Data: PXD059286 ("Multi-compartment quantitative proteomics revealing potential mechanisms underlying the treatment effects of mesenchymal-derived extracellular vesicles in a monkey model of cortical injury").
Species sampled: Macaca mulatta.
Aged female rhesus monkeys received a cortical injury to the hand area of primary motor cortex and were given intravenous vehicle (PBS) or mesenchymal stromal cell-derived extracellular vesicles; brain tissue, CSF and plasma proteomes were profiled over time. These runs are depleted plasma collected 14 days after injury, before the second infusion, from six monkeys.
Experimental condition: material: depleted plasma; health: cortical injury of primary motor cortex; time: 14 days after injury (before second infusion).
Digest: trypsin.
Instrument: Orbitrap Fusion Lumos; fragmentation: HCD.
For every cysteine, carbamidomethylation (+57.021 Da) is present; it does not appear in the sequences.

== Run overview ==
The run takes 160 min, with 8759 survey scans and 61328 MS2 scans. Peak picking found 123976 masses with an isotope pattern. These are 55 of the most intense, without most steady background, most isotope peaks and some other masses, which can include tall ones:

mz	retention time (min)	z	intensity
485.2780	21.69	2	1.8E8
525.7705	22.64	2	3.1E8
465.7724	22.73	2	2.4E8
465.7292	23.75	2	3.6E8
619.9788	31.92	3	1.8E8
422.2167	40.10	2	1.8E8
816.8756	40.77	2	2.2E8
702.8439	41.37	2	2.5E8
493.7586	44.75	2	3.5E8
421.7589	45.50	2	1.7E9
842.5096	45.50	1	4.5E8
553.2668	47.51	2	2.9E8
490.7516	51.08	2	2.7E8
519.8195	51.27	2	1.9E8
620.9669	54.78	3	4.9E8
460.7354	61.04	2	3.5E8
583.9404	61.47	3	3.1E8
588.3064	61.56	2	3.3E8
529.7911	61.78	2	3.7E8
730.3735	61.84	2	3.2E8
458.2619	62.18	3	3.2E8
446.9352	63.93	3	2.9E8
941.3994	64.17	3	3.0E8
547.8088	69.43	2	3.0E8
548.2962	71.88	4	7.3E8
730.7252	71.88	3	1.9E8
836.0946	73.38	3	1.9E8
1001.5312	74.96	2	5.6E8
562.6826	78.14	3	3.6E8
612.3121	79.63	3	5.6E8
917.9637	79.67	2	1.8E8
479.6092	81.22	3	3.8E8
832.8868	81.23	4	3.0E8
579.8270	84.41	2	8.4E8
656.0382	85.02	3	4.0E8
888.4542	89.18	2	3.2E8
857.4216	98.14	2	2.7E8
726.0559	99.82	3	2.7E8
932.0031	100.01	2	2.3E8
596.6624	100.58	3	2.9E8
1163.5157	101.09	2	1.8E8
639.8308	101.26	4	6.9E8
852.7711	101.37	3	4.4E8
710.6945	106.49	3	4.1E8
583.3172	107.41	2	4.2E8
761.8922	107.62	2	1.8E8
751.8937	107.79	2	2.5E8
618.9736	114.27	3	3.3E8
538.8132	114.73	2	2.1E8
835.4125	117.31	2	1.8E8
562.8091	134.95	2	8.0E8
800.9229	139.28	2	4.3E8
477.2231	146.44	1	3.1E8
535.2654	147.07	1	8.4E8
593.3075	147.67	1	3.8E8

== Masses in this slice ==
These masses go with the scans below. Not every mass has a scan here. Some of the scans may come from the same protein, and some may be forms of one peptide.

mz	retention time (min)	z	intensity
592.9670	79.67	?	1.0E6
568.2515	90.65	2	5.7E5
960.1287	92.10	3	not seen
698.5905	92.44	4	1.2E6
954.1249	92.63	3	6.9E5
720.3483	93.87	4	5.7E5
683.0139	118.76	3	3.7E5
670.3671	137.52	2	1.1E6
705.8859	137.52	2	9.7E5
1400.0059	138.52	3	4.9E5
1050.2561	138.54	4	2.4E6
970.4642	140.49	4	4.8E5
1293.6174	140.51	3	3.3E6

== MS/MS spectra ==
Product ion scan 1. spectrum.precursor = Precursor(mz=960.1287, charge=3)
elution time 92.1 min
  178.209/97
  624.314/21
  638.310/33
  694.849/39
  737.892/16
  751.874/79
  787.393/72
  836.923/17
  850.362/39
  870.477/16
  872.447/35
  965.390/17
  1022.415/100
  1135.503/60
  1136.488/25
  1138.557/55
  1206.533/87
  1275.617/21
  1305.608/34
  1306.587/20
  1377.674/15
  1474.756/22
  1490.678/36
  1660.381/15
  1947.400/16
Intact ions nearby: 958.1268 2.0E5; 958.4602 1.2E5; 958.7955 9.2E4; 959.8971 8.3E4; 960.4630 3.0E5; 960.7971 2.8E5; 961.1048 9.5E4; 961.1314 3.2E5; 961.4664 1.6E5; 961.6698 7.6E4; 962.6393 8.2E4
Assigned peaks:
850.362,y7
965.390,y8
1022.415,y9
1135.503,y10
1206.533,y11
1305.608,y12
1490.678,y14
1138.557,b10
1275.617,b11
638.310,b11 2+
694.849,b12 2+
751.874,b13 2+
787.393,b14 2+
836.923,b15 2+
872.447,b16 2+
Putative IDs:
  SSTSPDRIFFHLNAVALGDGGHYTCR, 90%
Protein: Alpha-1-B glycoprotein (A1BG, F7FJQ0)

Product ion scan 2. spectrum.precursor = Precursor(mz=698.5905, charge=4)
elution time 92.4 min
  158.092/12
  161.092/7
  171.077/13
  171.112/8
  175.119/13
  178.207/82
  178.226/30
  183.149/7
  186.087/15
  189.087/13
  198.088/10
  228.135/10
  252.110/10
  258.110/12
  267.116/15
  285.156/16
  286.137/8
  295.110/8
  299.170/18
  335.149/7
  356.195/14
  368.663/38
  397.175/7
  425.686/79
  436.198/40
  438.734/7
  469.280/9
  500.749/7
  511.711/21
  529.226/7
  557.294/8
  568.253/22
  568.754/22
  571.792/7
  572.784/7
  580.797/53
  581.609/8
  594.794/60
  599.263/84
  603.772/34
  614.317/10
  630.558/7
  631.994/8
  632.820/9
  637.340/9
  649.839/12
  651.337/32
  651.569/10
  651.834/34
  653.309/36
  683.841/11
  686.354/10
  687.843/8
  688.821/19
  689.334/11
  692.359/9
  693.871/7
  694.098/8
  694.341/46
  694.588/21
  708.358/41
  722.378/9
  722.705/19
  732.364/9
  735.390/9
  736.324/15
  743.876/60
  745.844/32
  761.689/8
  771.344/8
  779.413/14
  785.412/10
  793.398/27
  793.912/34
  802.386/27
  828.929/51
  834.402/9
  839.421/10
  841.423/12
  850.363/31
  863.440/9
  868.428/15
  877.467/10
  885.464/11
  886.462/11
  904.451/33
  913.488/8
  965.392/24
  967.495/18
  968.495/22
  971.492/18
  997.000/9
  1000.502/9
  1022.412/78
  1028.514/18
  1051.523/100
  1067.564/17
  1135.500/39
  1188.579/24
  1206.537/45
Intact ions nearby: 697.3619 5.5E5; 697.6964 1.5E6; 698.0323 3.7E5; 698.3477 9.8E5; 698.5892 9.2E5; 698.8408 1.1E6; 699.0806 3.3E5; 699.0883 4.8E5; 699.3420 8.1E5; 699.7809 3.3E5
Relative to scan 1, this peptide measures about 87.03 Da lighter. The peaks in common include scan 1's y7, y8, y9, y10 and y11. Shifted by that mass, divided by the ion's charge: scan 1's b10 to 1051.523 (b9 here), b11 to 1188.579 (b10 here), b11 2+ to 594.794 (b10 2+ here), b12 2+ to 651.337 (b11 2+ here), b13 2+ to 708.358 (b12 2+ here).
Assigned peaks:
175.119,y1
335.149,y2
436.198,y3
599.263,y4
736.324,y5
368.663,y5 2+
397.175,y6 2+
850.363,y7
425.686,y7 2+
965.392,y8
1022.412,y9
511.711,y9 2+
1135.500,y10
568.253,y10 2+
1206.537,y11
603.772,y11 2+
653.309,y12 2+
688.821,y13 2+
745.844,y14 2+
802.386,y15 2+
839.421,y22 3+
868.428,y23 3+
651.569,y23 4+
189.087,b2
904.451,b8
1051.523,b9
1188.579,b10
594.794,b10 2+
651.337,b11 2+
708.358,b12 2+
743.876,b13 2+
828.929,b15 2+
885.464,b16 2+
971.492,b18 2+
1028.514,b20 2+
158.092,y1-NH3
171.077,b2-H2O
258.110,b3-H2O
161.092,a2
694.341,precursor-NH3 4+
171.112,internal-AV
186.087,internal-NA
228.135,internal-LN
252.110,internal-GGH
285.156,internal-NAV
299.170,internal-LNA
356.195,internal-NAVA
568.754,y10 2+ 13C
651.834,b11 2+ 13C
694.588,precursor-NH3 4+ 13C
Putative IDs:
  STSPDRIFFHLNAVALGDGGHYTCR, 99%
Protein: Alpha-1-B glycoprotein (A1BG, F7FJQ0)

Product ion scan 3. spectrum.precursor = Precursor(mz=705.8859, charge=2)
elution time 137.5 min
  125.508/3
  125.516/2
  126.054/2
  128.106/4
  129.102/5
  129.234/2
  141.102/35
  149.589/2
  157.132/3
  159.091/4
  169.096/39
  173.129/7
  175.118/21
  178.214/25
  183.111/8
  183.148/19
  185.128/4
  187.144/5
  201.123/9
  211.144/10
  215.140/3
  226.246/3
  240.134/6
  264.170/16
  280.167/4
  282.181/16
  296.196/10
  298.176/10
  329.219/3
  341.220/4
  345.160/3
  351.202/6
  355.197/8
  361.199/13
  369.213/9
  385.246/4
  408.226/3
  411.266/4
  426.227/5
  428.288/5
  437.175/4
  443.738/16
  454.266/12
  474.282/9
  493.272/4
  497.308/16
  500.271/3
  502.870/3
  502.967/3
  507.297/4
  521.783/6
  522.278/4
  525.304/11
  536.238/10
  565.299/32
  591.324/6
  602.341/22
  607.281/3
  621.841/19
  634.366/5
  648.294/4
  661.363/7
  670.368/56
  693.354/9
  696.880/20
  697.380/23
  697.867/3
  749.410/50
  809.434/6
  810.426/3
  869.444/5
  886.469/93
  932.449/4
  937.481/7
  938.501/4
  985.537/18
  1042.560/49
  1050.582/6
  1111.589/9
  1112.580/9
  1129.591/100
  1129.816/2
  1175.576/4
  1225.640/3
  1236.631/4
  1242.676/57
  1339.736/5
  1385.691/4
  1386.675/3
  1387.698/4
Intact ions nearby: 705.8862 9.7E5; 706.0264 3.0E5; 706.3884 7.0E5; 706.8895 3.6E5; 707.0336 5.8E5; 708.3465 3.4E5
Assigned peaks:
175.118,y1
361.199,y2
474.282,y3
602.341,y4
749.410,y5
886.469,y6
443.738,y6 2+
985.537,y7
493.272,y7 2+
1042.560,y8
521.783,y8 2+
1129.591,y9
565.299,y9 2+
1242.676,y10
621.841,y10 2+
1339.736,y11
670.368,y11 2+
169.096,b2
282.181,b3
369.213,b4
525.304,b6
809.434,b8
937.481,b9
1050.582,b10
869.444,y6-NH3
1111.589,y9-H2O
1225.640,y10-NH3
661.363,y11-H2O 2+
264.170,b3-H2O
351.202,b4-H2O
408.226,b5-H2O
507.297,b6-H2O
141.102,a2
341.220,a4
497.308,a6
696.880,precursor-H2O 2+
173.129,internal-LS-CO
183.111,internal-LS-H2O
183.148,internal-PL-CO
201.123,internal-LS
211.144,internal-PL
280.167,internal-PLS-H2O
298.176,internal-PLS
355.197,internal-PLSG
454.266,internal-PLSGV
591.324,internal-PLSGVH
159.091,imm W
697.380,precursor-H2O 2+ 13C
Putative IDs:
  APLSGVHFQLWR, 99%
Protein: Alpha-1-B glycoprotein (A1BG, F7FJQ0)

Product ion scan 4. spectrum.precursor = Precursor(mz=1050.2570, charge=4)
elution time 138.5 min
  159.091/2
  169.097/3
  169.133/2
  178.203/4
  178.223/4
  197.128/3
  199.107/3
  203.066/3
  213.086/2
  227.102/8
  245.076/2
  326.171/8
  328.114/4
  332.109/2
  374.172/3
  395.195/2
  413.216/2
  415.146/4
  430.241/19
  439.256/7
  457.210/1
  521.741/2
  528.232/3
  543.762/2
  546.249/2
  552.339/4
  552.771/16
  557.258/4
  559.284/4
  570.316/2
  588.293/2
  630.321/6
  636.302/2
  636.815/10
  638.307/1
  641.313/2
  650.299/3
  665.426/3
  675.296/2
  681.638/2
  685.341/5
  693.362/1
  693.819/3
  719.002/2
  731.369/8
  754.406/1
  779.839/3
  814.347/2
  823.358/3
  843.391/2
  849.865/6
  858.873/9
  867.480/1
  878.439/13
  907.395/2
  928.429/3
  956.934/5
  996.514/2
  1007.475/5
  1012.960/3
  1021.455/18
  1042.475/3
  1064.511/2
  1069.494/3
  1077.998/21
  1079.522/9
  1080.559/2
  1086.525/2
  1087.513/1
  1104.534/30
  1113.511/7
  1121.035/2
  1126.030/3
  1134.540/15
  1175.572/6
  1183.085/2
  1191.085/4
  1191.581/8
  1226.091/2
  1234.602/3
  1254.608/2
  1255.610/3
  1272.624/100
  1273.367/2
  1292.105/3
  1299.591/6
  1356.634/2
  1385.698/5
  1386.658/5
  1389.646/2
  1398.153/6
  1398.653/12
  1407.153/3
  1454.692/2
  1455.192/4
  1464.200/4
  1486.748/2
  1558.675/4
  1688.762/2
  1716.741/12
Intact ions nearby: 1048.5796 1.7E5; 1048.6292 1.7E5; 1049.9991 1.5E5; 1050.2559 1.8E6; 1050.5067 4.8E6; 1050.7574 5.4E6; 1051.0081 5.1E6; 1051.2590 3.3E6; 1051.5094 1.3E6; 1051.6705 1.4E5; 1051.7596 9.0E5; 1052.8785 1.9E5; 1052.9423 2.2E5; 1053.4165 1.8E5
Assigned peaks:
430.241,y4
559.284,y5
630.321,y6
731.369,y7
878.439,y8
1007.475,y9
1104.534,y10
552.771,y10 2+
1175.572,y11
588.293,y11 2+
1272.624,y12
636.815,y12 2+
1385.698,y13
693.362,y13 2+
1486.748,y14
570.316,b4
685.341,b5
928.429,b7
1042.475,b8
521.741,b8 2+
1113.511,b9
557.258,b9 2+
1299.591,b10
650.299,b10 2+
693.819,b11 2+
1558.675,b13
779.839,b13 2+
823.358,b14 2+
1716.741,b15
858.873,b15 2+
907.395,b16 2+
956.934,b17 2+
1021.455,b18 2+
1077.998,b19 2+
719.002,b19 3+
1134.540,b20 2+
1191.085,b21 2+
1234.602,b22 2+
1292.105,b23 2+
1356.634,b24 2+
1407.153,b25 2+
1064.511,b29 3+
413.216,y4-NH3
1086.525,y10-H2O
1087.513,y10-NH3
543.762,y10-H2O 2+
1254.608,y12-H2O
814.347,b14-H2O 2+
849.865,b15-H2O 2+
1069.494,b19-NH3 2+
1126.030,b20-NH3 2+
1226.091,b22-NH3 2+
1398.153,b25-H2O 2+
1398.653,b25-NH3 2+
1454.692,b26-H2O 2+
1455.192,b26-NH3 2+
169.097,internal-AP
169.133,internal-PV-CO
197.128,internal-PV
199.107,internal-PE-CO
203.066,internal-DS
227.102,internal-PE
245.076,internal-DE
326.171,internal-PVE
332.109,internal-SDE
374.172,internal-PEF
395.195,internal-PAPE
439.256,internal-PVEL
552.339,internal-PVELI
665.426,internal-PVELIL
675.296,internal-PEFTAE
159.091,imm W
1191.581,b21 2+ 13C
1255.610,y12-H2O 13C
Putative IDs:
  YRLHDNENAWSGDSAPVELILSDETLPAPEFTAEPASR, 99%
Protein: Alpha-1-B glycoprotein (A1BG, F7FJQ0)

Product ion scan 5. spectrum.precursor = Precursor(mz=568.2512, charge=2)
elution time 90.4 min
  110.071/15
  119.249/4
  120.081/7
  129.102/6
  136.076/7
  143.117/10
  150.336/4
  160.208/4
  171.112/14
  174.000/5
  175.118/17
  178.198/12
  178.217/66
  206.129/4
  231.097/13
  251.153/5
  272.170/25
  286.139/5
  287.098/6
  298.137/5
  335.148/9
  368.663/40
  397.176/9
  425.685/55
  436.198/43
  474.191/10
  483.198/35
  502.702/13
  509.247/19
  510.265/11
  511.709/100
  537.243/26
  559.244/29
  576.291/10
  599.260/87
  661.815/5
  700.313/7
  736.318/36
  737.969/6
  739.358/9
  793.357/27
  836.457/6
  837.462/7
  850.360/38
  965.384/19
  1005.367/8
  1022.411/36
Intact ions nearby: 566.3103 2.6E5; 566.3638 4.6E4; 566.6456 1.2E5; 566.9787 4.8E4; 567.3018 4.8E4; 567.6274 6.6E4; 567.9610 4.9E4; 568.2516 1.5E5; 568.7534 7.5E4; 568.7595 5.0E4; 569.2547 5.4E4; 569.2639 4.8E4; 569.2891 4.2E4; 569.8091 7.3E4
Compared with scan 2, the neutral mass is about 1655.85 Da lighter. Recurring here: that scan's y5, y5 2+, y6 2+, y7, y7 2+, y8, y9 and y9 2+.
Assigned peaks:
175.118,y1
335.148,y2
436.198,y3
599.260,y4
736.318,y5
368.663,y5 2+
397.176,y6 2+
850.360,y7
425.685,y7 2+
965.384,y8
483.198,y8 2+
1022.411,y9
511.709,y9 2+
171.112,b2
286.139,b3
537.243,b6
700.313,b7
474.191,y8-H2O 2+
502.702,y9-H2O 2+
143.117,a2
509.247,a6
559.244,precursor-H2O 2+
287.098,internal-GDGG
110.071,imm H
136.076,imm Y
Putative IDs:
  LGDGGHYTCR, 99%
Protein: Alpha-1-B glycoprotein (A1BG, F7FJQ0)

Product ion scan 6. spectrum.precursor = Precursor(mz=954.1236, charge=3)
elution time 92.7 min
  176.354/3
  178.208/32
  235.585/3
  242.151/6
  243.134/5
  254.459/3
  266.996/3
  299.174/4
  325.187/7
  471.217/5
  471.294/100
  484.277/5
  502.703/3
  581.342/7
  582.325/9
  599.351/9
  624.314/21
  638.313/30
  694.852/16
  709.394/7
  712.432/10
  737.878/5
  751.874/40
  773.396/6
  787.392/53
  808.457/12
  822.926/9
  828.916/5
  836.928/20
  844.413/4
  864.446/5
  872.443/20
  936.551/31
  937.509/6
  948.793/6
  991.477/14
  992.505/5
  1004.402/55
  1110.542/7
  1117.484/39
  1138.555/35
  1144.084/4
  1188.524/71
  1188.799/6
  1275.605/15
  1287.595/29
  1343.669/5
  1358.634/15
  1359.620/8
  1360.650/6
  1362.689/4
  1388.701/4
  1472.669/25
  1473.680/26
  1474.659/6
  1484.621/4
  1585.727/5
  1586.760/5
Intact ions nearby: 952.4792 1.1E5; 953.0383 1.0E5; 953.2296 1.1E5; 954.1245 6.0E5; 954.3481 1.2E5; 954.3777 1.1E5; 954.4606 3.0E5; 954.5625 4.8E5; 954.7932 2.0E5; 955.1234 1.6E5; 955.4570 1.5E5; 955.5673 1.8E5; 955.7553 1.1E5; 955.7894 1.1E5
Assigned peaks:
1004.402,y9
502.703,y9 2+
1117.484,y10
1188.524,y11
1287.595,y12
1358.634,y13
1472.669,y14
1343.669,y24 2+
844.413,b8
991.477,b9
1138.555,b10
1275.605,b11
638.313,b11 2+
1388.701,b12
694.852,b12 2+
751.874,b13 2+
787.392,b14 2+
836.928,b15 2+
872.443,b16 2+
242.151,internal-AVA
299.174,internal-LNA
1473.680,y14 13C
Putative IDs:
  SSTSPDRIFFHLNAVALGDGGHYT[-18.0106]CR, 20%
  SSTSPDRIFFHLNAVALGD[-18.0106]GGHYTCR, 20%
Localization is not certain.
Protein: Alpha-1-B glycoprotein (A1BG, F7FJQ0), if the peptide is right

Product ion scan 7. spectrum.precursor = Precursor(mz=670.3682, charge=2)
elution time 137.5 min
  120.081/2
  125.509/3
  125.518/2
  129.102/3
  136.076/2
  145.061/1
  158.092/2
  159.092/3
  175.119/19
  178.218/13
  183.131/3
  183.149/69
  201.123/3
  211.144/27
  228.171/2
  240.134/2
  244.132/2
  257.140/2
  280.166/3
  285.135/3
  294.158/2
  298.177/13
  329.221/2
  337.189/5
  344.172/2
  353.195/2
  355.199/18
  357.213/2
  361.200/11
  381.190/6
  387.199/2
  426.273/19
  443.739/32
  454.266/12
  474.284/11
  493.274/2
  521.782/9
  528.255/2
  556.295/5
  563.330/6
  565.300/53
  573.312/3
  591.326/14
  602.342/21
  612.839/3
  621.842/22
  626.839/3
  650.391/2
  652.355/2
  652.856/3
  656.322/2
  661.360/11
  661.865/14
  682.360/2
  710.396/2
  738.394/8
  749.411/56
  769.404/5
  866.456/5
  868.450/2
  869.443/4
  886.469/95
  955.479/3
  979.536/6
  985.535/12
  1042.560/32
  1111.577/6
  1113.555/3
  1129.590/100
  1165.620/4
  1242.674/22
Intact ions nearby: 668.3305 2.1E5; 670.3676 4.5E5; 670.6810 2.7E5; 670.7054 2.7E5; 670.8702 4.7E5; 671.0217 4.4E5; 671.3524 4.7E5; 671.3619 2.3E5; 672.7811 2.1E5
Compared with scan 3, the neutral mass is about 71.04 Da lighter. The two peak together, so the shorter may have broken off the longer in the ion source. Recurring here: that scan's y7, y7 2+, y8, y8 2+, y9, y9 2+, y10 and y10 2+. Shifted by that mass: scan 3's b3 to 211.144 (b2 here), b4 to 298.177 (b3 here), b6 to 454.266 (b5 here), b8 to 738.394 (b7 here), b9 to 866.456 (b8 here).
Assigned peaks:
175.119,y1
361.200,y2
474.284,y3
602.342,y4
749.411,y5
886.469,y6
443.739,y6 2+
985.535,y7
493.274,y7 2+
1042.560,y8
521.782,y8 2+
1129.590,y9
565.300,y9 2+
1242.674,y10
621.842,y10 2+
211.144,b2
298.177,b3
355.199,b4
454.266,b5
591.326,b6
738.394,b7
866.456,b8
979.536,b9
1165.620,b10
158.092,y1-NH3
344.172,y2-NH3
869.443,y6-NH3
1111.577,y9-H2O
556.295,y9-H2O 2+
612.839,y10-H2O 2+
280.166,b3-H2O
337.189,b4-H2O
573.312,b6-H2O
183.149,a2
426.273,a5
563.330,a6
710.396,a7
661.360,precursor-H2O 2+
145.061,internal-SG
201.123,internal-LS
244.132,internal-SGV
257.140,internal-HF-CO
285.135,internal-HF
294.158,internal-GVH
357.213,internal-LSGV
381.190,internal-SGVH
120.081,imm F
159.092,imm W
661.865,precursor-H2O 2+ 13C
Putative IDs:
  PLSGVHFQLWR, 99%
Protein: Alpha-1-B glycoprotein (A1BG, F7FJQ0)

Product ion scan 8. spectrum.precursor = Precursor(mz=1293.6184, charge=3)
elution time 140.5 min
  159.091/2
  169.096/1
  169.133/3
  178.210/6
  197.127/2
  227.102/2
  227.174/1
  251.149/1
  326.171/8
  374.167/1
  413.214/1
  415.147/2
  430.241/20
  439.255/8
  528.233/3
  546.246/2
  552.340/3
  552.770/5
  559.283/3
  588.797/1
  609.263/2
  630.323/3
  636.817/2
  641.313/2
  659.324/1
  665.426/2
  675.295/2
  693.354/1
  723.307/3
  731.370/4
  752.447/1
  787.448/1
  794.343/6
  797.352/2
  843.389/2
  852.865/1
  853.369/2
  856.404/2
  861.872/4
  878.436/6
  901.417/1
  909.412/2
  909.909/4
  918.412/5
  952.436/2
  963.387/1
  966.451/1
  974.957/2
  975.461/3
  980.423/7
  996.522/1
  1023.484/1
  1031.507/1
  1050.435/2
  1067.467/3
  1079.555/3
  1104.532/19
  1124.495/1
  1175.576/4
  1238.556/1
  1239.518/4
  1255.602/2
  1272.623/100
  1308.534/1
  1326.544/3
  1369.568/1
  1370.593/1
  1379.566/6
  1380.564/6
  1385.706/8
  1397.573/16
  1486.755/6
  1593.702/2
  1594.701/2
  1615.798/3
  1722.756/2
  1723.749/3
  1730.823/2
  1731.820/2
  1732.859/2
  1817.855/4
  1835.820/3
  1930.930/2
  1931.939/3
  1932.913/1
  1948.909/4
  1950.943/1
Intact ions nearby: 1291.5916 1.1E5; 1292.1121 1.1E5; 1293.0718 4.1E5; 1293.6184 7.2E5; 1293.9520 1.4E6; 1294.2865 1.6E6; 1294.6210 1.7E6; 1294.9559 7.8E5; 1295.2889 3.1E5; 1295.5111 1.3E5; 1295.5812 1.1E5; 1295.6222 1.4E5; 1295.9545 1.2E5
Compared with scan 4, the neutral mass is about 319.17 Da lighter. Recurring here: scan 4's y10, y10 2+, y11, y12, y12 2+, y13, y13 2+ and y14. Shifted by that mass: that scan's b4 to 251.149 (b2 here), b7 to 609.263 (b5 here), b8 to 723.307 (b6 here), b9 to 794.343 (b7 here), b10 to 980.423 (b8 here).
Assigned peaks:
430.241,y4
559.283,y5
630.323,y6
731.370,y7
878.436,y8
1104.532,y10
552.770,y10 2+
1175.576,y11
1272.623,y12
636.817,y12 2+
1385.706,y13
693.354,y13 2+
1486.755,y14
1615.798,y15
1730.823,y16
1817.855,y17
1930.930,y18
251.149,b2
609.263,b5
723.307,b6
794.343,b7
980.423,b8
1326.544,b12
1397.573,b13
1593.702,b15
797.352,b15 2+
861.872,b16 2+
1835.820,b17
918.412,b17 2+
1948.909,b18
974.957,b18 2+
1031.507,b19 2+
413.214,y4-NH3
1255.602,y12-NH3
963.387,b8-NH3
1050.435,b9-NH3
1308.534,b12-H2O
1379.566,b13-H2O
852.865,b16-H2O 2+
909.412,b17-H2O 2+
909.909,b17-NH3 2+
966.451,b18-NH3 2+
1238.556,b23-H2O 2+
169.096,internal-AP
169.133,internal-PV-CO
197.127,internal-PV
227.102,internal-PE
227.174,internal-LI
326.171,internal-PVE
439.255,internal-PVEL
552.340,internal-PVELI
665.426,internal-PVELIL
675.295,internal-PEFTAE
159.091,imm W
853.369,b16-H2O 2+ 13C
975.461,b18 2+ 13C
1380.564,b13-H2O 13C
1594.701,b15 13C
1731.820,y16 13C
1931.939,y18 13C
Putative IDs:
  LHDNENAWSGDSAPVELILSDETLPAPEFTAEPASR, 99%
Protein: Alpha-1-B glycoprotein (A1BG, F7FJQ0)

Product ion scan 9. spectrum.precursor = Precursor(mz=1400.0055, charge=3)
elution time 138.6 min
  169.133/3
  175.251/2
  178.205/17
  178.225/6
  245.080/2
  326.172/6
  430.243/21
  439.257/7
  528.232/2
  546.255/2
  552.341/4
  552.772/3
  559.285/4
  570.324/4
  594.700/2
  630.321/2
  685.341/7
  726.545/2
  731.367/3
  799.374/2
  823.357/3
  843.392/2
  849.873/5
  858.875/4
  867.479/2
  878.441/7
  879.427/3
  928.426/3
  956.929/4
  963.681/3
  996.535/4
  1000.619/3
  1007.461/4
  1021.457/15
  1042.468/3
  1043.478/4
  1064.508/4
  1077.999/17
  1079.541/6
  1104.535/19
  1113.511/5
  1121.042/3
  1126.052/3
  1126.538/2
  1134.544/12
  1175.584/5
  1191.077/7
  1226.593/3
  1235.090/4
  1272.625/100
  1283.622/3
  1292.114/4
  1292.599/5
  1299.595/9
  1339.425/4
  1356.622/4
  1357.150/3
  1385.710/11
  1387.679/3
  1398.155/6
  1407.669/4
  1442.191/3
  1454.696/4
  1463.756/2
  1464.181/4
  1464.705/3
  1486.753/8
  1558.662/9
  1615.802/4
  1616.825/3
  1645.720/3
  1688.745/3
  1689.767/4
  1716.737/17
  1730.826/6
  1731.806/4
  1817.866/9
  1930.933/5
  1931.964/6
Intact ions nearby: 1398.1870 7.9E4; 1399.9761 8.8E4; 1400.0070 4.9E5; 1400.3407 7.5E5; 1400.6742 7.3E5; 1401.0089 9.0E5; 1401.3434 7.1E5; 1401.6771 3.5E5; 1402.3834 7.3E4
The same neutral mass as scan 4, in a different charge state and at about the same time. Recurring here: scan 4's y7, y8, y10, y10 2+, y11, y12, y13 and y14.
Assigned peaks:
430.243,y4
559.285,y5
630.321,y6
731.367,y7
878.441,y8
1104.535,y10
552.772,y10 2+
1175.584,y11
1272.625,y12
1385.710,y13
1486.753,y14
1615.802,y15
1730.826,y16
1817.866,y17
1930.933,y18
570.324,b4
685.341,b5
799.374,b6
928.426,b7
1042.468,b8
1113.511,b9
1299.595,b10
1558.662,b13
1645.720,b14
823.357,b14 2+
1716.737,b15
858.875,b15 2+
956.929,b17 2+
1021.457,b18 2+
1077.999,b19 2+
1134.544,b20 2+
1191.077,b21 2+
1292.114,b23 2+
1356.622,b24 2+
849.873,b15-H2O 2+
1398.155,b25-H2O 2+
1454.696,b26-H2O 2+
1688.745,a15
326.172,internal-PVE
439.257,internal-PVEL
546.255,internal-PEFTA
552.341,internal-PVELI
Putative IDs:
  YRLHDNENAWSGDSAPVELILSDETLPAPEFTAEPASR, 99%
Protein: Alpha-1-B glycoprotein (A1BG, F7FJQ0)

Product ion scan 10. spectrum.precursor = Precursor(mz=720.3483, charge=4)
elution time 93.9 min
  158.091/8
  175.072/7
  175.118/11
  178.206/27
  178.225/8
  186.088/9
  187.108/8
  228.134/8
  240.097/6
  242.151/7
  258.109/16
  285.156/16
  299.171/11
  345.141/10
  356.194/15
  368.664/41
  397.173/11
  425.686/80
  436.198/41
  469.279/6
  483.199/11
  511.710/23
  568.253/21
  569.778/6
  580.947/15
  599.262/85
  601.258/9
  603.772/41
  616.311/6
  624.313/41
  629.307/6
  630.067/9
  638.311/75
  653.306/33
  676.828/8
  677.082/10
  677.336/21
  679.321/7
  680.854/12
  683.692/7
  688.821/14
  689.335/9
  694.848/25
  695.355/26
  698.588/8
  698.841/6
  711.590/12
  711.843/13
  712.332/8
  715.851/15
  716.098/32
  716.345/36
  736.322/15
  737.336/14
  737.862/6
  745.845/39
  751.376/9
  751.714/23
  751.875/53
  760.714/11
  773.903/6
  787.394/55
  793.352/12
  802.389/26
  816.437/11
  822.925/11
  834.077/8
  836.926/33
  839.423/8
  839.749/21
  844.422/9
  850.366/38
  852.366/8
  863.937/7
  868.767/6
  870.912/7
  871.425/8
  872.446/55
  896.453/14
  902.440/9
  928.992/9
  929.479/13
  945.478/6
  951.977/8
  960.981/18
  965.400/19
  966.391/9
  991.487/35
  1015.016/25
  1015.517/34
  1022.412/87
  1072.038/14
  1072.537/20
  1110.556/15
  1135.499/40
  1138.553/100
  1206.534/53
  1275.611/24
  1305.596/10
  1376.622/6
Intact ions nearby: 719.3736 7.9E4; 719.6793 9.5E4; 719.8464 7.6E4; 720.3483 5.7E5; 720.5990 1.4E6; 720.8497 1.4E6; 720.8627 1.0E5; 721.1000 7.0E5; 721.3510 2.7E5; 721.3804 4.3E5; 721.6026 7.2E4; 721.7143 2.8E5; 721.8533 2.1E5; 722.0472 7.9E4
The same neutral mass as scan 1, at another charge, but 2 min later. Recurring here: scan 1's b15 2+, b16 2+, y7, y8, y9, y10, y11 and y12.
Assigned peaks:
175.118,y1
436.198,y3
599.262,y4
736.322,y5
368.664,y5 2+
397.173,y6 2+
850.366,y7
425.686,y7 2+
965.400,y8
483.199,y8 2+
1022.412,y9
511.710,y9 2+
1135.499,y10
568.253,y10 2+
1206.534,y11
603.772,y11 2+
1305.596,y12
653.306,y12 2+
688.821,y13 2+
745.845,y14 2+
802.389,y15 2+
870.912,y16 2+
580.947,y16 3+
839.423,y22 3+
676.828,y24 4+
698.588,y25 4+
175.072,b2
844.422,b8
991.487,b9
1138.553,b10
569.778,b10 2+
1275.611,b11
638.311,b11 2+
694.848,b12 2+
751.875,b13 2+
787.394,b14 2+
836.926,b15 2+
872.446,b16 2+
928.992,b17 2+
1015.016,b19 2+
1072.038,b21 2+
760.714,b22 3+
158.091,y1-NH3
737.336,y14-NH3 2+
258.109,b3-H2O
345.141,b4-H2O
629.307,b11-H2O 2+
863.937,b16-NH3 2+
1110.556,a10
715.851,precursor-H2O 4+
716.098,precursor-NH3 4+
186.088,internal-NA
228.134,internal-LN
242.151,internal-AVA
285.156,internal-NAV
299.171,internal-LNA
356.194,internal-NAVA
677.082,y24 4+ 13C
677.336,y24 4+ 13C2
695.355,b12 2+ 13C
698.841,y25 4+ 13C
716.345,precursor-NH3 4+ 13C
1015.517,b19 2+ 13C
1072.537,b21 2+ 13C
Putative IDs:
  SSTSPDRIFFHLNAVALGDGGHYTCR, 99%
Protein: Alpha-1-B glycoprotein (A1BG, F7FJQ0)

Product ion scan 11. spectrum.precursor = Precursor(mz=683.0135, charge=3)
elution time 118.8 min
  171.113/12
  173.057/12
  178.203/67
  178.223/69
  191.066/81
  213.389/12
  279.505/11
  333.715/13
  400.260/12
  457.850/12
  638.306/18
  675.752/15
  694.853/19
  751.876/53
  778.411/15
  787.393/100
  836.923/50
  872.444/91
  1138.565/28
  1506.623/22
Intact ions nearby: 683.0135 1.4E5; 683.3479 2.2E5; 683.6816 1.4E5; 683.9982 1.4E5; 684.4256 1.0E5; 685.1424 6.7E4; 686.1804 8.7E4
Against scan 10, this peptide measures about 831.35 Da lighter. Recurring here: scan 10's b10, b11 2+, b12 2+, b13 2+, b14 2+, b15 2+ and b16 2+. Moved by the same mass: that scan's y9 to 191.066 (y2 here).
Assigned peaks:
191.066,y2
1138.565,b10
638.306,b11 2+
694.853,b12 2+
751.876,b13 2+
787.393,b14 2+
836.923,b15 2+
872.444,b16 2+
173.057,y2-H2O
171.113,internal-AV
Putative IDs:
  SSTSPDRIFFHLNAVALGD, 90%
Protein: Alpha-1-B glycoprotein (A1BG, F7FJQ0)

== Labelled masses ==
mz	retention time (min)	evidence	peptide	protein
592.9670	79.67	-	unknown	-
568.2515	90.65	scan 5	LGDGGHYTCR	A1BG
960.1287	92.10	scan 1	SSTSPDRIFFHLNAVALGDGGHYTCR	A1BG
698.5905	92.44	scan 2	STSPDRIFFHLNAVALGDGGHYTCR	A1BG
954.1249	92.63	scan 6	SSTSPDRIFFHLNAVALGDGGHYT[-18.0106]CR (only a guess)	A1BG, if the peptide is right
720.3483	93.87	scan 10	SSTSPDRIFFHLNAVALGDGGHYTCR	A1BG
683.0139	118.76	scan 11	SSTSPDRIFFHLNAVALGD	A1BG
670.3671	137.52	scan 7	PLSGVHFQLWR	A1BG
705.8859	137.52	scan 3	APLSGVHFQLWR	A1BG
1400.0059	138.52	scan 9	YRLHDNENAWSGDSAPVELILSDETLPAPEFTAEPASR	A1BG
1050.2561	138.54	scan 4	YRLHDNENAWSGDSAPVELILSDETLPAPEFTAEPASR	A1BG
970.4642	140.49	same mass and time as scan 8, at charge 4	LHDNENAWSGDSAPVELILSDETLPAPEFTAEPASR	A1BG
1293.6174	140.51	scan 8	LHDNENAWSGDSAPVELILSDETLPAPEFTAEPASR	A1BG

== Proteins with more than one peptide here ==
- Scans 1, 2, 3, 4, 5, 7, 8, 9, 10 and 11: 8 peptides of Alpha-1-B glycoprotein (A1BG, F7FJQ0). These scans cover residues 282-293 and 303-366 of its 549 residues. Scan 6 may belong here too.